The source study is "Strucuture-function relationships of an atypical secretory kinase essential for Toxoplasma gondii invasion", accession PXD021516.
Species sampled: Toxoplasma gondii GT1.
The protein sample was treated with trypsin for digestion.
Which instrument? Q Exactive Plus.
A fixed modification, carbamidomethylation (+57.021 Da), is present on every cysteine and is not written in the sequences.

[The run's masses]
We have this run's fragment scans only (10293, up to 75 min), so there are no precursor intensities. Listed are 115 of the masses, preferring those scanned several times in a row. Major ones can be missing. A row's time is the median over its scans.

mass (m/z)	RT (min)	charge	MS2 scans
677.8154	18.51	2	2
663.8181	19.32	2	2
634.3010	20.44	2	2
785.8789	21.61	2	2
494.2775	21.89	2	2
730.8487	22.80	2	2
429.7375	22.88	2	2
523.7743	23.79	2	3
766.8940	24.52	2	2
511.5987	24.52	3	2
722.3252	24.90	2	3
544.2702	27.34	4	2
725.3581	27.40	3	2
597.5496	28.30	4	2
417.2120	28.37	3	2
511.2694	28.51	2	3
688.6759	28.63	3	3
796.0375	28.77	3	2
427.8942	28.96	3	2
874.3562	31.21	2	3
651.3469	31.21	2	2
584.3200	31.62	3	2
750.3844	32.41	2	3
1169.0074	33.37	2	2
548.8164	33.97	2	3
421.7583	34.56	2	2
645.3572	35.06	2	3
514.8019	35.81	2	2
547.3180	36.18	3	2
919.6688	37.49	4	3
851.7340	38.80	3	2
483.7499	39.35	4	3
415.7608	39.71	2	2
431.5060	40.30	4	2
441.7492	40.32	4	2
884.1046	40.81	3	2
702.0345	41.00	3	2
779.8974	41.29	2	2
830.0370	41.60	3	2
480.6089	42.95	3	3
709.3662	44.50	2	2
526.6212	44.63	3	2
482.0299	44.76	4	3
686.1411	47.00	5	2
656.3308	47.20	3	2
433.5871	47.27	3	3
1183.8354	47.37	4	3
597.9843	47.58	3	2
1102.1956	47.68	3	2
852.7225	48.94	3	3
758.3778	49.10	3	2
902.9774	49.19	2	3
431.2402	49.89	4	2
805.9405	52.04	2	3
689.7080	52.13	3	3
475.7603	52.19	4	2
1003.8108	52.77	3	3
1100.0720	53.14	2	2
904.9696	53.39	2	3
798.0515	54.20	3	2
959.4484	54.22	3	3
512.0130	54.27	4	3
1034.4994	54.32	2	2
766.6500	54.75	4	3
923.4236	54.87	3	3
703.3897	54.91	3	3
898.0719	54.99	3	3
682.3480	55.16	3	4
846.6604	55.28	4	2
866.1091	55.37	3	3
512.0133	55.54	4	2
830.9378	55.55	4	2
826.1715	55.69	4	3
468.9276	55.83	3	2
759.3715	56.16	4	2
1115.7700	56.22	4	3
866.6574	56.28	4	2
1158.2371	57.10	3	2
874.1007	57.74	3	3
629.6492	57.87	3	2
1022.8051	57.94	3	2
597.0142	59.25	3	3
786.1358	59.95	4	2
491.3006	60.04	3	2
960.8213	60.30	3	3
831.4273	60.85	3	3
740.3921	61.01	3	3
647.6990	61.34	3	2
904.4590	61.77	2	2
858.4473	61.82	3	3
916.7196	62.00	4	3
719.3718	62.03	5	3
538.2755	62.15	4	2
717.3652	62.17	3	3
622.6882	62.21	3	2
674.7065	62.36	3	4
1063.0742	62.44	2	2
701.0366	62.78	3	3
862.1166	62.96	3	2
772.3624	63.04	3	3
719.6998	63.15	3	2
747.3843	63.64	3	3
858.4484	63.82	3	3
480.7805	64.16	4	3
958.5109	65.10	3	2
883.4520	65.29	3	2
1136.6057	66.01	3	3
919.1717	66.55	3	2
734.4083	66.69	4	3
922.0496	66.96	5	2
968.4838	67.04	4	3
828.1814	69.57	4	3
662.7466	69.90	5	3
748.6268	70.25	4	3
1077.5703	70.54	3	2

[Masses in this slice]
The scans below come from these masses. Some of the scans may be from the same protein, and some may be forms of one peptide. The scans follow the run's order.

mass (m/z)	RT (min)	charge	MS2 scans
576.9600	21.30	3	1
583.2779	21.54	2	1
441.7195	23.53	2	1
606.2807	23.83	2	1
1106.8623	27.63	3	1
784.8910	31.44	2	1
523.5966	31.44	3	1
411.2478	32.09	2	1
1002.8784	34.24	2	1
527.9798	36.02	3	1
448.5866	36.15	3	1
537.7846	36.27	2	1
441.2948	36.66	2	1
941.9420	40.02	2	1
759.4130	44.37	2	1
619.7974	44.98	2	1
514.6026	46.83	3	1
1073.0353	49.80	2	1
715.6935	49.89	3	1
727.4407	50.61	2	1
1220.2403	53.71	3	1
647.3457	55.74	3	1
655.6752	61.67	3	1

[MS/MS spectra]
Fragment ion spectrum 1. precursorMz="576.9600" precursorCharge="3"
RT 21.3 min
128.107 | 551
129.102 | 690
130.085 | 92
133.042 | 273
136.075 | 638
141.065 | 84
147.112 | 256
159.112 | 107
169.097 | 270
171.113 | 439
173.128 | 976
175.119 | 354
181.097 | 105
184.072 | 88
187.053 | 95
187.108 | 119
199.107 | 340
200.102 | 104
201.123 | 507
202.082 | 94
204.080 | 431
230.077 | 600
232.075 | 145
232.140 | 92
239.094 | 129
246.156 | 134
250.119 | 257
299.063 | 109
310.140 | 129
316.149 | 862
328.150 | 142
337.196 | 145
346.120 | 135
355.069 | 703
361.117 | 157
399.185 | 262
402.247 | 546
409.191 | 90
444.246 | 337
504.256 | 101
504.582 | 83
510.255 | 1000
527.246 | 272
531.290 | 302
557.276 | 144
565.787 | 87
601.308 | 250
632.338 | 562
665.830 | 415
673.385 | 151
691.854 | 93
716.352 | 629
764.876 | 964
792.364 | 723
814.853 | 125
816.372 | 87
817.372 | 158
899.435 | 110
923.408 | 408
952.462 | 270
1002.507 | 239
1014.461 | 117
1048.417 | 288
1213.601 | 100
Ion assignments:
316.15	y3
444.25	y4
673.39	y6
337.20	y6^2+
1002.51	y9
565.79	y10^2+
601.31	y11^2+
665.83	y12^2+
716.35	y13^2+
764.88	y14^2+
201.12	b2
557.28	y10-17^2+
510.26	b5-18
173.13	a2
310.14	int. PTE-18
328.15	int. PTE
399.19	int. PTEA
527.25	int. PTEAQ
Assignment: VTPTEAQAEETKKPAE
Match confidence: very strong, 99%

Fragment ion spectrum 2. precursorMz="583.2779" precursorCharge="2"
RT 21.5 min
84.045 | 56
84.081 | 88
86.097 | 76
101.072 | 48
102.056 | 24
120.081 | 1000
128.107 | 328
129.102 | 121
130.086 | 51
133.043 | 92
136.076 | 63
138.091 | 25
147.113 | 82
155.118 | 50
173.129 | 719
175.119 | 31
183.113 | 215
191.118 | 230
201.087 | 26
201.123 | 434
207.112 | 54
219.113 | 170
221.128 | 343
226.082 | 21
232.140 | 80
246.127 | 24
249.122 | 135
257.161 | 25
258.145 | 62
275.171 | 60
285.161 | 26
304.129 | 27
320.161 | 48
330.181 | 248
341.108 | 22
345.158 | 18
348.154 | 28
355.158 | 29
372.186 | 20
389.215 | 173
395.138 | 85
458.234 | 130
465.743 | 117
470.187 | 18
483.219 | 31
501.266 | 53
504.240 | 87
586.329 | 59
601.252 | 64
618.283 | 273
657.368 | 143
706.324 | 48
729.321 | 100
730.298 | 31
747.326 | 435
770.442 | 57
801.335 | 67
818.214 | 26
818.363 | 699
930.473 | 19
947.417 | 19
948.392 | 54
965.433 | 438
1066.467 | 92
Ion assignments:
147.11	y1
275.17	y2
389.22	y3
504.24	y4
618.28	y5
747.33	y6
818.36	y7
965.43	y8
483.22	y8^2+
201.12	b2
129.10	y1-18
130.09	y1-17
257.16	y2-18
258.15	y2-17
372.19	y3-17
601.25	y5-17
729.32	y6-18
730.30	y6-17
801.34	y7-17
947.42	y8-18
183.11	b2-18
330.18	b3-18
173.13	a2
191.12	int. FA-28
201.09	int. AE
219.11	int. FA
221.13	int. TF-28
249.12	int. TF
320.16	int. TFA
348.15	int. FAE
84.05	immonium E-18
84.08	immonium K-17
101.07	immonium Q
102.06	immonium E
120.08	immonium F
Assignment: VTFAENDNQK
Match confidence: very strong, 99%

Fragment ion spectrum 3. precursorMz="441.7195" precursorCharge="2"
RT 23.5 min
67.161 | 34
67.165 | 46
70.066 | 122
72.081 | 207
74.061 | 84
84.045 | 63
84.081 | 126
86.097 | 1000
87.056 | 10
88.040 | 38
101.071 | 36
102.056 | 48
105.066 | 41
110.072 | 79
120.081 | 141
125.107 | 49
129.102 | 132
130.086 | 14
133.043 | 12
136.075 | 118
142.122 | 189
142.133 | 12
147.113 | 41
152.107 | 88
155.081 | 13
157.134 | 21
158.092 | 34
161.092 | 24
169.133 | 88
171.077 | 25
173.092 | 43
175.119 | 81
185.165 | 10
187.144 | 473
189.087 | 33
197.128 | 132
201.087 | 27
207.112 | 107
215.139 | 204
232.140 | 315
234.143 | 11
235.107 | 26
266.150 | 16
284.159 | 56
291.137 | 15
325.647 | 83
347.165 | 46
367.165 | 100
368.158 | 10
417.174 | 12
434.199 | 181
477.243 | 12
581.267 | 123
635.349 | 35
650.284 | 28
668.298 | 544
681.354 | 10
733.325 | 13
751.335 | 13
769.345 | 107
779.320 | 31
Ion assignments:
175.12	y1
232.14	y2
347.17	y3
434.20	y4
581.27	y5
291.14	y5^2+
668.30	y6
769.35	y7
215.14	b2
158.09	y1-17
417.17	y4-17
650.28	y6-18
325.65	y6-18^2+
751.34	y7-18
197.13	b2-18
284.16	b3-18
187.14	a2
161.09	int. TS-28
171.08	int. TS-18
189.09	int. TS
207.11	int. SF-28
235.11	int. SF
74.06	immonium T
86.10	immonium L/I
88.04	immonium D
120.08	immonium F
Assignment: LTSFSDGR
Match confidence: very strong, 99%

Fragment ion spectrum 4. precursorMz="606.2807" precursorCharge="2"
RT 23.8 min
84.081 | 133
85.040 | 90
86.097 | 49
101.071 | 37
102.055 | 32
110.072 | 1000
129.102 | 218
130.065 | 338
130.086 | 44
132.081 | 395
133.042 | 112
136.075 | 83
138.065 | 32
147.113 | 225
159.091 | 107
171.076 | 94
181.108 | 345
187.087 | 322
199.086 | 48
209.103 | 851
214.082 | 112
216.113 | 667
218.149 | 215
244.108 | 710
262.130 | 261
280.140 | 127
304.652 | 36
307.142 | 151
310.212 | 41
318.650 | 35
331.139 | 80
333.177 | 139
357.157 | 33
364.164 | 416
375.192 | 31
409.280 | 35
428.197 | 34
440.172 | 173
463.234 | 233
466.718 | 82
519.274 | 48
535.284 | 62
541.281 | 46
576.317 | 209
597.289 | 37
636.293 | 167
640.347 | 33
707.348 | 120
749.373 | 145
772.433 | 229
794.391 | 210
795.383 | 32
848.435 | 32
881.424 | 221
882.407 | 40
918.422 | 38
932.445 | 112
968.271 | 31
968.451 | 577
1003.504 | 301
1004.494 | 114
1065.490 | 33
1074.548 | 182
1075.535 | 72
Ion assignments:
147.11	y1
218.15	y2
333.18	y3
519.27	y5
707.35	y7
794.39	y8
881.42	y9
968.45	y10
244.11	b2
331.14	b3
129.10	y1-18
130.09	y1-17
216.11	a2
84.08	immonium K-17
159.09	immonium W
Assignment: GWSSSTSSVDAK
Match confidence: very strong, 99%

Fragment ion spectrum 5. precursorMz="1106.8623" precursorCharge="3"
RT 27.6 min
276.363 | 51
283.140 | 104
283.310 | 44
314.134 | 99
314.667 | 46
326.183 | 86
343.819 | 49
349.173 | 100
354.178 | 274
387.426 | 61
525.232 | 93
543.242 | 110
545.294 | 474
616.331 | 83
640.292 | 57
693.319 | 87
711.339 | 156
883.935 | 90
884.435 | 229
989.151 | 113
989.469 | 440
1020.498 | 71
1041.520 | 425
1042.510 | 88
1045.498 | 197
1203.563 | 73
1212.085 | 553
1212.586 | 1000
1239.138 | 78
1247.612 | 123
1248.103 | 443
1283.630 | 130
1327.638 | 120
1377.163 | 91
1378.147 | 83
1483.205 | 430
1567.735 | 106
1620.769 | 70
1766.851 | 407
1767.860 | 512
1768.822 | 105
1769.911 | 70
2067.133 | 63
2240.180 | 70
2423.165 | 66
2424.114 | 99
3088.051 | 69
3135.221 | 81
Ion assignments:
349.17	y3
545.29	y5
616.33	y6
1041.52	y10
1766.85	y17
883.94	y17^2+
1020.50	y20^2+
2423.17	y24
1212.09	y24^2+
1247.61	y25^2+
1377.16	y28^2+
1483.21	y30^2+
283.14	b3
354.18	b4
1203.56	y24-17^2+
326.18	a4
314.13	int. PDT
543.24	int. PDTSAA
1212.59	y24^2+ iso1
1767.86	y17 iso1
Assignment: GQPAPDTSAAPNATTTAPEEGANKPQEAAPVSDK
Match confidence: strong, 90%

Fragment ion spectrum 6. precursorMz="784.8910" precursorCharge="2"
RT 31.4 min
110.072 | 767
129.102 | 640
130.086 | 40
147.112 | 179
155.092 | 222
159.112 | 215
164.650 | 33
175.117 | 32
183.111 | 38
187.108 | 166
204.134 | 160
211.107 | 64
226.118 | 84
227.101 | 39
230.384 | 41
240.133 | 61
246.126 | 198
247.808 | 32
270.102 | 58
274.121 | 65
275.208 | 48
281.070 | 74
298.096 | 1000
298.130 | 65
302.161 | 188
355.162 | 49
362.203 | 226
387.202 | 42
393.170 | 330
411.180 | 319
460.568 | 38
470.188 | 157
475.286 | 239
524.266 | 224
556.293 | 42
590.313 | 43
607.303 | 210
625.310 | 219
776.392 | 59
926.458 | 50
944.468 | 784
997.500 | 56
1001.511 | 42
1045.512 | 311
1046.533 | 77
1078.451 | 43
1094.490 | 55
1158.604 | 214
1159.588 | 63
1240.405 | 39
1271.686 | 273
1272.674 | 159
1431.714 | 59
Ion assignments:
147.11	y1
204.13	y2
362.20	y4
475.29	y5
590.31	y6
944.47	y9
1045.51	y10
1158.60	y11
1271.69	y12
1431.71	y13
298.10	b2
411.18	b3
524.27	b4
625.31	b5
1094.49	b9
129.10	y1-18
130.09	y1-17
187.11	y2-17
926.46	y9-18
393.17	b3-18
607.30	b5-18
270.10	a2
226.12	int. PQ
246.13	int. CI-28
274.12	int. CI
355.16	int. PQE
387.20	int. CIL
470.19	int. PQED
110.07	immonium H
Assignment: HCILTPQEDLGTGK
Match confidence: very strong, 99%

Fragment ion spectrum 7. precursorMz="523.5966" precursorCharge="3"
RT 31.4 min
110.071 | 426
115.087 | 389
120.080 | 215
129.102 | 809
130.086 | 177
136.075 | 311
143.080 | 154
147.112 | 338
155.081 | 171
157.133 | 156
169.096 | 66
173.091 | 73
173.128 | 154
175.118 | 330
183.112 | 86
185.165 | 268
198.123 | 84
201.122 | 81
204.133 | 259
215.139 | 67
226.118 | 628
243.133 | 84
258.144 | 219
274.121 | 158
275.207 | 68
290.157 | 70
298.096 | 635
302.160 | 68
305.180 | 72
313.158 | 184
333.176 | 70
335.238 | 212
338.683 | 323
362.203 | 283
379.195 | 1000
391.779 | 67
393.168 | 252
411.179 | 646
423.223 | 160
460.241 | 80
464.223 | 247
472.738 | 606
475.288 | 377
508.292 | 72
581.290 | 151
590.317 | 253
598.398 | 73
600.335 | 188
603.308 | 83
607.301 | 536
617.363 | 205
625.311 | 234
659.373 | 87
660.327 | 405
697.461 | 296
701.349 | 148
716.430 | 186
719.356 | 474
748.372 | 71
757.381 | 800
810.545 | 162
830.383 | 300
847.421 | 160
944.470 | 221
Same neutral mass as scan 6, in a different charge state and at about the same time. Shared peaks include that scan's b3, b5, y1, y2, y4, y5, y6 and y9.
Ion assignments:
147.11	y1
204.13	y2
305.18	y3
362.20	y4
475.29	y5
590.32	y6
719.36	y7
847.42	y8
944.47	y9
472.74	y9^2+
298.10	b2
411.18	b3
625.31	b5
313.16	b5^2+
129.10	y1-18
130.09	y1-17
173.09	y4-17^2+
701.35	y7-18
830.38	y8-17
464.22	y9-17^2+
393.17	b3-18
607.30	b5-18
198.12	int. PQ-28
215.14	int. LT
226.12	int. PQ
274.12	int. CI
110.07	immonium H
Assignment: HCILTPQEDLGTGK
Match confidence: very strong, 99%

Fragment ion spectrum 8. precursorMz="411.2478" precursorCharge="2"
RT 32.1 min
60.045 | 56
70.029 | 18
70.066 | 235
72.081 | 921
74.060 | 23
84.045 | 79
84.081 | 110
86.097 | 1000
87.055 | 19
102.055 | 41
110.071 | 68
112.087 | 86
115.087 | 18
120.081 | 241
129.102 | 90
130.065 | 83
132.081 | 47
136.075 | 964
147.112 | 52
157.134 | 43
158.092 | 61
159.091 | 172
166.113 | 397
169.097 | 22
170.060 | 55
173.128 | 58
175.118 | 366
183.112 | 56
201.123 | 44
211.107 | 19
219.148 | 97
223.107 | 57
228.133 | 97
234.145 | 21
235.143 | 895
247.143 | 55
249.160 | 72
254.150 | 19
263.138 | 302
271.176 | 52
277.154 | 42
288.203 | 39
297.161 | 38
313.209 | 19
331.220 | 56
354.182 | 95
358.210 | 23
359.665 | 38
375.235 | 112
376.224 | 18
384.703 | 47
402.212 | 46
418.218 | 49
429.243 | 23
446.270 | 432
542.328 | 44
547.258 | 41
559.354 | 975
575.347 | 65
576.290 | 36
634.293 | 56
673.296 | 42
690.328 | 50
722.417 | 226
Ion assignments:
175.12	y1
288.20	y2
375.24	y3
446.27	y4
559.35	y5
722.42	y6
263.14	b2
376.22	b3
158.09	y1-17
271.18	y2-17
542.33	y5-17
358.21	b3-18
235.14	a2
173.13	int. SI-28
183.11	int. SI-18
201.12	int. SI
249.16	int. YL-28
277.15	int. YL
60.05	immonium S
72.08	immonium V
86.10	immonium L/I
112.09	immonium R-17
136.08	immonium Y
Assignment: VYLASIR
Match confidence: very strong, 99%

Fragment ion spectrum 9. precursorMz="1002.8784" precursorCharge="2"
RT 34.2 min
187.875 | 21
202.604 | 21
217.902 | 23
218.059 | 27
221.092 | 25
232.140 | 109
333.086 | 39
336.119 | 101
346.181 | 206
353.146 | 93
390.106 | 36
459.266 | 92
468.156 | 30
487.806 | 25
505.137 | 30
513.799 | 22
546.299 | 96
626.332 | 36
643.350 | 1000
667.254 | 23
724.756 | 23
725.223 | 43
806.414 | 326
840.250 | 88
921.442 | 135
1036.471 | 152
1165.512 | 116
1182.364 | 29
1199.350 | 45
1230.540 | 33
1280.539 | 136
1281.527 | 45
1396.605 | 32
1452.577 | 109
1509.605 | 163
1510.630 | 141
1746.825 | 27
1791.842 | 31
Ion assignments:
232.14	y2
346.18	y3
459.27	y4
546.30	y5
643.35	y6
806.41	y7
921.44	y8
1036.47	y9
1165.51	y10
1280.54	y11
1452.58	y13
1509.61	y14
221.09	b2
336.12	b3
725.22	b7
840.25	b8
1199.35	b11
626.33	y6-17
218.06	int. CG
333.09	int. GDC
390.11	int. GDCG
Assignment: YGDCGGDDEDDYPSLNGR
Match confidence: very strong, 99%

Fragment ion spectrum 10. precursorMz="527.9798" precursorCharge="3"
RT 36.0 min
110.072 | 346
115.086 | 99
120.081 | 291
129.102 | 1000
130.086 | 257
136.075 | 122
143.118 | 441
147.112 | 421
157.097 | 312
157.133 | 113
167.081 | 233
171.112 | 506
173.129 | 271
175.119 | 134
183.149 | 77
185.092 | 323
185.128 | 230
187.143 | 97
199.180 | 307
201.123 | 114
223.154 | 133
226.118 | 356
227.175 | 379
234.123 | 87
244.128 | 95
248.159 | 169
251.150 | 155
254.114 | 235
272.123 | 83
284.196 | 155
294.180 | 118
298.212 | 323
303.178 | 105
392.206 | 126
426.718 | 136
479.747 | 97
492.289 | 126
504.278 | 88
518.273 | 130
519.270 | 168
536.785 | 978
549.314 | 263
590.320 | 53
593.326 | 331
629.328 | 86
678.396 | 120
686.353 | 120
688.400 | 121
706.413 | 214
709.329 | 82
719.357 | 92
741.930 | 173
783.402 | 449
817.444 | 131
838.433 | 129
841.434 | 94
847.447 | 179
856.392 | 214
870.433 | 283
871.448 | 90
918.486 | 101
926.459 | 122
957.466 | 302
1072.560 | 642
Ion assignments:
147.11	y1
590.32	y5
719.36	y6
847.45	y7
1072.56	y9
536.79	y9^2+
593.33	y10^2+
706.41	y12^2+
741.93	y13^2+
171.11	b2
284.20	b3
129.10	y1-18
130.09	y1-17
479.75	y8-17^2+
143.12	a2
298.21	int. ALL
Assignment: VALLLPQKENESLK
Match confidence: very strong, 99%

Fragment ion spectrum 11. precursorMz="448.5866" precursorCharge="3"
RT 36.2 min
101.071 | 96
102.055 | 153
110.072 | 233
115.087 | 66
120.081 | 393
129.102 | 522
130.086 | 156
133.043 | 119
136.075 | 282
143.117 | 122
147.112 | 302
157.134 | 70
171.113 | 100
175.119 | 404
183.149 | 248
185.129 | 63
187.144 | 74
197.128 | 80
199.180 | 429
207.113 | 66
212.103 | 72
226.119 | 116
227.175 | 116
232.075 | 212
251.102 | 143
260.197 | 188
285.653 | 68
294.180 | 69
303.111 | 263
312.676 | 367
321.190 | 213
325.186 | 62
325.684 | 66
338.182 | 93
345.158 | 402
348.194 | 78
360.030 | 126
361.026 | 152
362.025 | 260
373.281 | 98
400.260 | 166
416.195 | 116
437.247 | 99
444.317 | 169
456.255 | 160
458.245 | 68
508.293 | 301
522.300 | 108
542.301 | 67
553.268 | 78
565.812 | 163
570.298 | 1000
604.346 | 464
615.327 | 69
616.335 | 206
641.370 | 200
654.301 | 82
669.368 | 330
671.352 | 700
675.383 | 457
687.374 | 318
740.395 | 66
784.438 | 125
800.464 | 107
Ion assignments:
147.11	y1
260.20	y2
373.28	y3
187.14	y3^2+
444.32	y4
604.35	y5
675.38	y6
456.26	b4
570.30	b5
285.65	b5^2+
669.37	b6
129.10	y1-18
130.09	y1-17
553.27	b5-17
542.30	a5
641.37	a6
303.11	int. ACA
345.16	int. CAL
416.20	int. ACAL
458.25	int. CALL
102.06	immonium E
133.04	immonium C(cam)
Assignment: LRGENVACALLK
Match confidence: very strong, 99%

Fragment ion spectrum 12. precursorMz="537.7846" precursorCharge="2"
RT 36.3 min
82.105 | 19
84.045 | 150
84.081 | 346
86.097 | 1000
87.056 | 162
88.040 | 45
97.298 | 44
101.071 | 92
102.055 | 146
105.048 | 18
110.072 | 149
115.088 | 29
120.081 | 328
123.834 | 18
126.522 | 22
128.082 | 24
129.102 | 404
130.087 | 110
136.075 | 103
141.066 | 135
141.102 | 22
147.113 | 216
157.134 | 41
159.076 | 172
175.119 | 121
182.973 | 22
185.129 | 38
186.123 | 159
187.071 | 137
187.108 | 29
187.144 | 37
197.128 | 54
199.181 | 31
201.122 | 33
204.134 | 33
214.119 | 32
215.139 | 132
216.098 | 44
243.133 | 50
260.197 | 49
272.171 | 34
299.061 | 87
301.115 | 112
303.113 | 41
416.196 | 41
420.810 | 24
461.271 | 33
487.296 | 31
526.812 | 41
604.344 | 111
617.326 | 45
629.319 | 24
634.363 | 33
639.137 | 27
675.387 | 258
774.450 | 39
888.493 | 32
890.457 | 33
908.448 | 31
Against scan 11, this peptide measures about 269.18 Da lighter. Recurring here: scan 11's y1, y2, y5 and y6. Shifted by that mass: scan 11's b4 to 187.07 (b2 here), b5 to 301.12 (b3 here).
Ion assignments:
147.11	y1
260.20	y2
604.34	y5
675.39	y6
774.45	y7
888.49	y8
187.07	b2
301.12	b3
129.10	y1-18
130.09	y1-17
159.08	a2
303.11	int. ACA
416.20	int. ACAL
84.05	immonium E-18
84.08	immonium K-17
86.10	immonium L/I
87.06	immonium N
102.06	immonium E
Assignment: GENVACALLK
Match confidence: very strong, 99%

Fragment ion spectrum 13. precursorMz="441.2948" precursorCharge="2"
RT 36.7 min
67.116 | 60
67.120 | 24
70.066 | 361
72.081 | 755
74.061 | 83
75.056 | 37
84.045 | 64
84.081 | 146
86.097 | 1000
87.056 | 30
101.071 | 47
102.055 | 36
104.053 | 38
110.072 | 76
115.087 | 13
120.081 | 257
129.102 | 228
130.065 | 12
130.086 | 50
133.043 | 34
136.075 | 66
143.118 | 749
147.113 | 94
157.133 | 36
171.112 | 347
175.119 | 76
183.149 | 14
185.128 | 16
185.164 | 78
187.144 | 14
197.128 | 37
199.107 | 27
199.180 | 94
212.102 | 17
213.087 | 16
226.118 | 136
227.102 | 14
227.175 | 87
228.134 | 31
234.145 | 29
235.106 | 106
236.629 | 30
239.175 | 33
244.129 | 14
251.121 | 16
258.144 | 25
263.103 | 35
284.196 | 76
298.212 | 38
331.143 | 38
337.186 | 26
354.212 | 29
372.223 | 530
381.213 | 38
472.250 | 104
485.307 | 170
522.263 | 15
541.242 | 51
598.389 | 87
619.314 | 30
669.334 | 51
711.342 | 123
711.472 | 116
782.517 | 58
Relative to scan 10, this peptide measures about 700.34 Da lighter. Recurring here: scan 10's b2, b3 and y1. Shifted by that mass: that scan's y9 to 372.22 (y3 here).
Ion assignments:
147.11	y1
372.22	y3
485.31	y4
598.39	y5
711.47	y6
782.52	y7
171.11	b2
284.20	b3
129.10	y1-18
130.09	y1-17
258.14	y2-17
354.21	y3-18
143.12	a2
157.13	int. AL-28
185.13	int. AL
199.18	int. LL-28
226.12	int. PQ
227.18	int. LL
298.21	int. ALL
70.07	immonium P
72.08	immonium V
84.05	immonium Q-17
84.08	immonium K-17
86.10	immonium L/I
101.07	immonium Q
Assignment: VALLLPQK
Match confidence: very strong, 99%

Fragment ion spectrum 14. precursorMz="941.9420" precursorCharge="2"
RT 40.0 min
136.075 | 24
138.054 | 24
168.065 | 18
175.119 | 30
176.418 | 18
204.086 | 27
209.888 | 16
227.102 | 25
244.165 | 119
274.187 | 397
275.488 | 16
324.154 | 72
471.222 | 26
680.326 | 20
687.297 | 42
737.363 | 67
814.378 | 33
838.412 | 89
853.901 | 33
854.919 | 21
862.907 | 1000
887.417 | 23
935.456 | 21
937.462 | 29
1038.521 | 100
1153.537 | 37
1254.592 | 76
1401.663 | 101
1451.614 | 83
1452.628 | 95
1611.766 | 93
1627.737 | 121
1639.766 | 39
Ion assignments:
175.12	y1
274.19	y2
680.33	y5
737.36	y6
838.41	y7
937.46	y8
1038.52	y9
1153.54	y10
1254.59	y11
1401.66	y12
1627.74	y14
814.38	y14^2+
862.91	y15^2+
853.90	y15-18^2+
227.10	int. PE
324.15	int. PPE
471.22	int. PPEF
687.30	int. PPEFTD
136.08	immonium Y
Assignment: SAPPEFTDTVTGQYDVR
Match confidence: very strong, 99%

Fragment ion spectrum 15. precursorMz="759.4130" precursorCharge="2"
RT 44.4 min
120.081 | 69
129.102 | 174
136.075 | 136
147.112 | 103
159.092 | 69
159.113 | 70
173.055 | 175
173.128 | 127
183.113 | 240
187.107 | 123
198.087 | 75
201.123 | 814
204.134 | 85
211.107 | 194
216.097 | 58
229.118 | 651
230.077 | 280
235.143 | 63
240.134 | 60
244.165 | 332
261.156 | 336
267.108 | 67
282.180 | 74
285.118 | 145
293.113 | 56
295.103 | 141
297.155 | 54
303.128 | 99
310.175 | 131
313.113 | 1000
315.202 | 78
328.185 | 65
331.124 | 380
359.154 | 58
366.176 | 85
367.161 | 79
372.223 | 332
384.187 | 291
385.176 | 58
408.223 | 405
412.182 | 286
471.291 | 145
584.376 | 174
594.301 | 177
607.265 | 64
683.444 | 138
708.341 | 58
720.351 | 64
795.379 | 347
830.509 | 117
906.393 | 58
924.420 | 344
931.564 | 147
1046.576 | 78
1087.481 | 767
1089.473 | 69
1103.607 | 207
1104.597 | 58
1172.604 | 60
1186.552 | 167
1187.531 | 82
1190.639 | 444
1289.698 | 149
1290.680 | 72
Ion assignments:
147.11	y1
244.17	y2
315.20	y3
372.22	y4
471.29	y5
584.38	y6
683.44	y7
830.51	y8
931.56	y9
1103.61	y11
1190.64	y12
1289.70	y13
229.12	b2
328.19	b3
129.10	y1-18
211.11	b2-18
310.18	b3-18
201.12	a2
359.15	int. VSGD
120.08	immonium F
Assignment: EVVSGDTFVLVGAPK
Match confidence: very strong, 99%

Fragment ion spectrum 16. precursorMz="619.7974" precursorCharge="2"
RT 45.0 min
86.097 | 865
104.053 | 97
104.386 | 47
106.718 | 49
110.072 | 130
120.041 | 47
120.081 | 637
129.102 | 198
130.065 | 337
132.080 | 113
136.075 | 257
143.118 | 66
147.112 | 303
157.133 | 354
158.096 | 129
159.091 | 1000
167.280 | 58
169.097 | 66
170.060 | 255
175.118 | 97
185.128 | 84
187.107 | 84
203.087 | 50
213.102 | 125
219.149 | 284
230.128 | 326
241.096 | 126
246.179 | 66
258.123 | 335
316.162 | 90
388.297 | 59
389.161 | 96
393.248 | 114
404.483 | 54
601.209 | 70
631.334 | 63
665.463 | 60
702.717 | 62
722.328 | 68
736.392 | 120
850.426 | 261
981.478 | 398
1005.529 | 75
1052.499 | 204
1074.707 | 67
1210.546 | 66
Ion assignments:
147.11	y1
246.18	y2
393.25	y3
736.39	y6
850.43	y7
981.48	y8
1052.50	y9
258.12	b2
389.16	b3
129.10	y1-18
601.21	b5-17
230.13	a2
104.05	immonium M
120.08	immonium F
159.09	immonium W
Assignment: WAMNDVEFVK
Match confidence: very strong, 99%

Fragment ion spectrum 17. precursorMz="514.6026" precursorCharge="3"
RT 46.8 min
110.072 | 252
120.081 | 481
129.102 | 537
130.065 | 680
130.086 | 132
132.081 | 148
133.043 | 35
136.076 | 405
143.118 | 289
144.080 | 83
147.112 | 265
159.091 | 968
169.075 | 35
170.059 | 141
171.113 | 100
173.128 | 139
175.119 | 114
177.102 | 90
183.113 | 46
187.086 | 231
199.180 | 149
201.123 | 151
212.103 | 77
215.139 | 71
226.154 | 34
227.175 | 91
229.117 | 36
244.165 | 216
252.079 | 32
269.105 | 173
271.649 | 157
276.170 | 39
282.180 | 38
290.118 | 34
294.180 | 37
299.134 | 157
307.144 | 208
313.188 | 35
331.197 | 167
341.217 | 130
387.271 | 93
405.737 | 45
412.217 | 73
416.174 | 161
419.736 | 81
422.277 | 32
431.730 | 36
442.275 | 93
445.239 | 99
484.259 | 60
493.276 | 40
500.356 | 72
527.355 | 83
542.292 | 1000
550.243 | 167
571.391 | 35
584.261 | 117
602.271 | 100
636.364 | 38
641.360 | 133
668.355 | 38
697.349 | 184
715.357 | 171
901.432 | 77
Ion assignments:
147.11	y1
244.17	y2
331.20	y3
445.24	y4
542.29	y5
271.65	y5^2+
641.36	y6
269.11	b2
416.17	b3
602.27	b5
715.36	b6
901.43	b7
129.10	y1-18
130.09	y1-17
226.15	y2-18
313.19	y3-18
584.26	b5-18
697.35	b6-18
173.13	int. SL-28
183.11	int. SL-18
201.12	int. SL
212.10	int. PN
299.13	int. PNS
110.07	immonium H
120.08	immonium F
159.09	immonium W
Assignment: MHFVSLWVPNSPK
Match confidence: very strong, 99%

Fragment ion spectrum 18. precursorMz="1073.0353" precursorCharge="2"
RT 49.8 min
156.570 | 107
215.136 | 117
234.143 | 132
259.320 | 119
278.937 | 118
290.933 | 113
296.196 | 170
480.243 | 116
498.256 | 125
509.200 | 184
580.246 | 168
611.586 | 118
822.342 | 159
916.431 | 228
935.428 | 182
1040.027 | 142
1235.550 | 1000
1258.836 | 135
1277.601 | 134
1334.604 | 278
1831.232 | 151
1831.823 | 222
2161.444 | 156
Ion assignments:
234.14	y2
509.20	y4
580.25	y5
822.34	y7
935.43	y8
1235.55	y10
1334.60	y11
916.43	y16^2+
215.14	b2
296.20	b3-18
498.26	int. PEGTL
Assignment: LTVPEGTLVWNLNQACDSK
Match confidence: very strong, 99%

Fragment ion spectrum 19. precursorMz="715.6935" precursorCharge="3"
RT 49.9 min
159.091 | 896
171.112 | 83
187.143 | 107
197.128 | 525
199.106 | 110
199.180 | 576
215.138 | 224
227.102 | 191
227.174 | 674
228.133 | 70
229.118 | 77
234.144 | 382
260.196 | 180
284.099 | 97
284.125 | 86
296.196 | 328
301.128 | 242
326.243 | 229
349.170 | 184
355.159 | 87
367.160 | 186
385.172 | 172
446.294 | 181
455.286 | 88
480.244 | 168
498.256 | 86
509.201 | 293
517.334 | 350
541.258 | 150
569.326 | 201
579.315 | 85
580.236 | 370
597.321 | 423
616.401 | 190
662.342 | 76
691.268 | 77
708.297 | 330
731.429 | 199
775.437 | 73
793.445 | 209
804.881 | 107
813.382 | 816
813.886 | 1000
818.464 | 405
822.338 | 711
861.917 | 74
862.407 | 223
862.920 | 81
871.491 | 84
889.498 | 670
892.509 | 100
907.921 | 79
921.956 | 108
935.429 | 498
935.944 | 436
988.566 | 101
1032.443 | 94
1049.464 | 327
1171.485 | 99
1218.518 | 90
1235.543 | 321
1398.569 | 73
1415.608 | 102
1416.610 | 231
The same neutral mass as scan 18, in a different charge state and at about the same time. Shared peaks include scan 18's b2, y2, y4, y5, y7, y8 and y10.
Ion assignments:
234.14	y2
349.17	y3
509.20	y4
580.24	y5
708.30	y6
822.34	y7
935.43	y8
1049.46	y9
1235.54	y10
215.14	b2
597.32	b6
691.27	y6-17
1032.44	y9-17
1218.52	y10-17
907.92	y16-17^2+
197.13	b2-18
296.20	b3-18
579.32	b6-18
793.45	b8-18
892.51	b9-18
187.14	a2
569.33	a6
199.11	int. PE-28
227.10	int. PE
228.13	int. NL
284.13	int. PEG
301.13	int. WN
385.17	int. PEGT
498.26	int. PEGTL
159.09	immonium W
Assignment: LTVPEGTLVWNLNQACDSK
Match confidence: very strong, 99%

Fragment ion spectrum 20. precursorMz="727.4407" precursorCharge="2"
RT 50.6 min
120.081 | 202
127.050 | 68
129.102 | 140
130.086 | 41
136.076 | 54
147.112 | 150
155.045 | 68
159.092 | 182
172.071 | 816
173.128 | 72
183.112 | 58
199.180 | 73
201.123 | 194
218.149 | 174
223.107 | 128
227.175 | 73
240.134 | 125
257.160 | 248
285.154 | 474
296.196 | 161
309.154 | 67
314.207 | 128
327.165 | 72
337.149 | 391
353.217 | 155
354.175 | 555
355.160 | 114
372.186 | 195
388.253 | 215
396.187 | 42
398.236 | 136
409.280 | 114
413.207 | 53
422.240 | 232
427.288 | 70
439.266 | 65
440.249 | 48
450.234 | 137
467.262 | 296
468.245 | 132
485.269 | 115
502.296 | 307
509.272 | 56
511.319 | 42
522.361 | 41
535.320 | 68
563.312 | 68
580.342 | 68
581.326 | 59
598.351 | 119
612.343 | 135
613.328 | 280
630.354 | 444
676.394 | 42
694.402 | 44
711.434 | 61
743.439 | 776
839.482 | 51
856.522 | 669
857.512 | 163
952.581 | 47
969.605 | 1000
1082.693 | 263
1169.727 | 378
Ion assignments:
147.11	y1
218.15	y2
388.25	y4
502.30	y5
630.35	y6
743.44	y7
856.52	y8
969.61	y9
1082.69	y10
1169.73	y11
172.07	b2
285.15	b3
372.19	b4
485.27	b5
598.35	b6
711.43	b7
952.58	b9
129.10	y1-18
130.09	y1-17
201.12	y2-17
314.21	y3-17
613.33	y6-17
155.05	b2-17
354.18	b4-18
355.16	b4-17
467.26	b5-18
468.25	b5-17
580.34	b6-18
581.33	b6-17
694.40	b7-17
257.16	a3
199.18	int. IL-28
227.18	int. IL
427.29	int. ISIL
Assignment: GNISILLLQNGLAK
Match confidence: very strong, 99%

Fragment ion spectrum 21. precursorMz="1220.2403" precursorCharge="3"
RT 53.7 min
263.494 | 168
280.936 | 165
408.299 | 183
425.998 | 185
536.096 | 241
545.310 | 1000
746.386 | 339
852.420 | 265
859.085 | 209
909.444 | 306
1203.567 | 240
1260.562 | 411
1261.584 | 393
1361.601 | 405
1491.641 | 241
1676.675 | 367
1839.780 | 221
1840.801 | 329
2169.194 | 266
Ion assignments:
545.31	y5
746.39	y7
909.44	y8
1203.57	y10
1260.56	y11
1361.60	y12
1839.78	y16
1261.58	y23-18^2+
852.42	b17-17^2+
1491.64	b28-18^2+
Assignment: EGSPLSQGHLLTEQTAAVYDAETGMYYSNPIGMK
Match confidence: weak, 60%

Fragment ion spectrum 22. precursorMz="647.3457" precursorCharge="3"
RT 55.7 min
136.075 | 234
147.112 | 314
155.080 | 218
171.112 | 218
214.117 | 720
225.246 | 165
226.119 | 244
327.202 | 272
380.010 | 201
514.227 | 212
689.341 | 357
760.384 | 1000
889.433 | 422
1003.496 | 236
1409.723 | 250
Ion assignments:
147.11	y1
689.34	y6
760.38	y7
889.43	y8
214.12	b2
327.20	b3
1409.72	y14-18
155.08	int. PG
171.11	int. VA
226.12	int. PGA
Assignment: VNIWSLPGALEAEENVAK
Match confidence: strong, 90%

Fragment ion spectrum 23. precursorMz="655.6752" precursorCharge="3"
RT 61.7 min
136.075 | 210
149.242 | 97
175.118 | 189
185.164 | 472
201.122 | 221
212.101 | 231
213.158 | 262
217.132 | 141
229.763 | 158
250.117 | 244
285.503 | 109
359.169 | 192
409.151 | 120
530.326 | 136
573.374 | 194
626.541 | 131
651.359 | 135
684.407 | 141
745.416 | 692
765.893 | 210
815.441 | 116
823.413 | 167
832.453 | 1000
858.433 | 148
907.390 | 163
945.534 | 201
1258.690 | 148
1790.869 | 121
Ion assignments:
175.12	y1
573.37	y5
745.42	y7
832.45	y8
945.53	y9
1258.69	y12
409.15	b3
907.39	b8
1790.87	b17
250.12	a2
185.16	int. VL-28
201.12	int. LS
213.16	int. VL
136.08	immonium Y
Assignment: NYMAQVAEILSGDSVVLR
Match confidence: strong, 90%

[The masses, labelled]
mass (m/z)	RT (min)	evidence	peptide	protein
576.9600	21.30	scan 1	VTPTEAQAEETKKPAE	S15 sporozoite-expressed protein (S7WAF1)
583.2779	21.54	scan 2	VTFAENDNQK	S15 sporozoite-expressed protein (S7WAF1)
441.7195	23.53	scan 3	LTSFSDGR	S15 sporozoite-expressed protein (S7WAF1)
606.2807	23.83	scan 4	GWSSSTSSVDAK	Nuclease and tudor domain-containing protein (S7URW3)
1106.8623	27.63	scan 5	GQPAPDTSAAPNATTTAPEEGANKPQEAAPVSDK	S15 sporozoite-expressed protein (S7WAF1)
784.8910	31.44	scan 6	HCILTPQEDLGTGK	Nuclease and tudor domain-containing protein (S7URW3)
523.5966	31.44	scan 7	HCILTPQEDLGTGK	Nuclease and tudor domain-containing protein (S7URW3)
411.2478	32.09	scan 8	VYLASIR	Nuclease and tudor domain-containing protein (S7URW3)
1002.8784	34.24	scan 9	YGDCGGDDEDDYPSLNGR	Nuclease and tudor domain-containing protein (S7URW3)
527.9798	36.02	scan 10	VALLLPQKENESLK	Nuclease and tudor domain-containing protein (S7URW3)
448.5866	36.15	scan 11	LRGENVACALLK	Nuclease and tudor domain-containing protein (S7URW3)
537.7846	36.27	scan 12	GENVACALLK	Nuclease and tudor domain-containing protein (S7URW3)
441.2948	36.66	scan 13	VALLLPQK	Nuclease and tudor domain-containing protein (S7URW3)
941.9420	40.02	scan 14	SAPPEFTDTVTGQYDVR	S15 sporozoite-expressed protein (S7WAF1)
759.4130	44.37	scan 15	EVVSGDTFVLVGAPK	Nuclease and tudor domain-containing protein (S7URW3)
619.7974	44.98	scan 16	WAMNDVEFVK	Nuclease and tudor domain-containing protein (S7URW3)
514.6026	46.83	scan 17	MHFVSLWVPNSPK	Nuclease and tudor domain-containing protein (S7URW3)
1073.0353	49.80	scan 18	LTVPEGTLVWNLNQACDSK	S15 sporozoite-expressed protein (S7WAF1)
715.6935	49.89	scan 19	LTVPEGTLVWNLNQACDSK	S15 sporozoite-expressed protein (S7WAF1)
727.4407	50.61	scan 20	GNISILLLQNGLAK	Nuclease and tudor domain-containing protein (S7URW3)
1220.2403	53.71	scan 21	EGSPLSQGHLLTEQTAAVYDAETGMYYSNPIGMK (uncertain)	S15 sporozoite-expressed protein (S7WAF1), if the peptide is right
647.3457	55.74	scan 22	VNIWSLPGALEAEENVAK	Nuclease and tudor domain-containing protein (S7URW3)
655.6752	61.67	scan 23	NYMAQVAEILSGDSVVLR	Nuclease and tudor domain-containing protein (S7URW3)

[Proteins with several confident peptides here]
- Scans 1, 2, 3, 5, 14, 18 and 19: 6 peptides of S15 sporozoite-expressed protein (TGGT1_202390, S7WAF1). These scans cover residues 21-39, 52-59, 70-86, 347-356 and 538-587 of its 587 residues. Scan 21 may belong here too.
- Scans 4, 6, 7, 8, 9, 10, 11, 12, 13, 15, 16, 17, 20, 22 and 23: 14 peptides of Nuclease and tudor domain-containing protein (TGGT1_238050, S7URW3). These scans cover residues 10-24, 92-103, 238-247, 273-286, 359-372, 404-433, 442-448, 512-524, 755-772, 944-957 and 1003-1020 of its 1024 residues.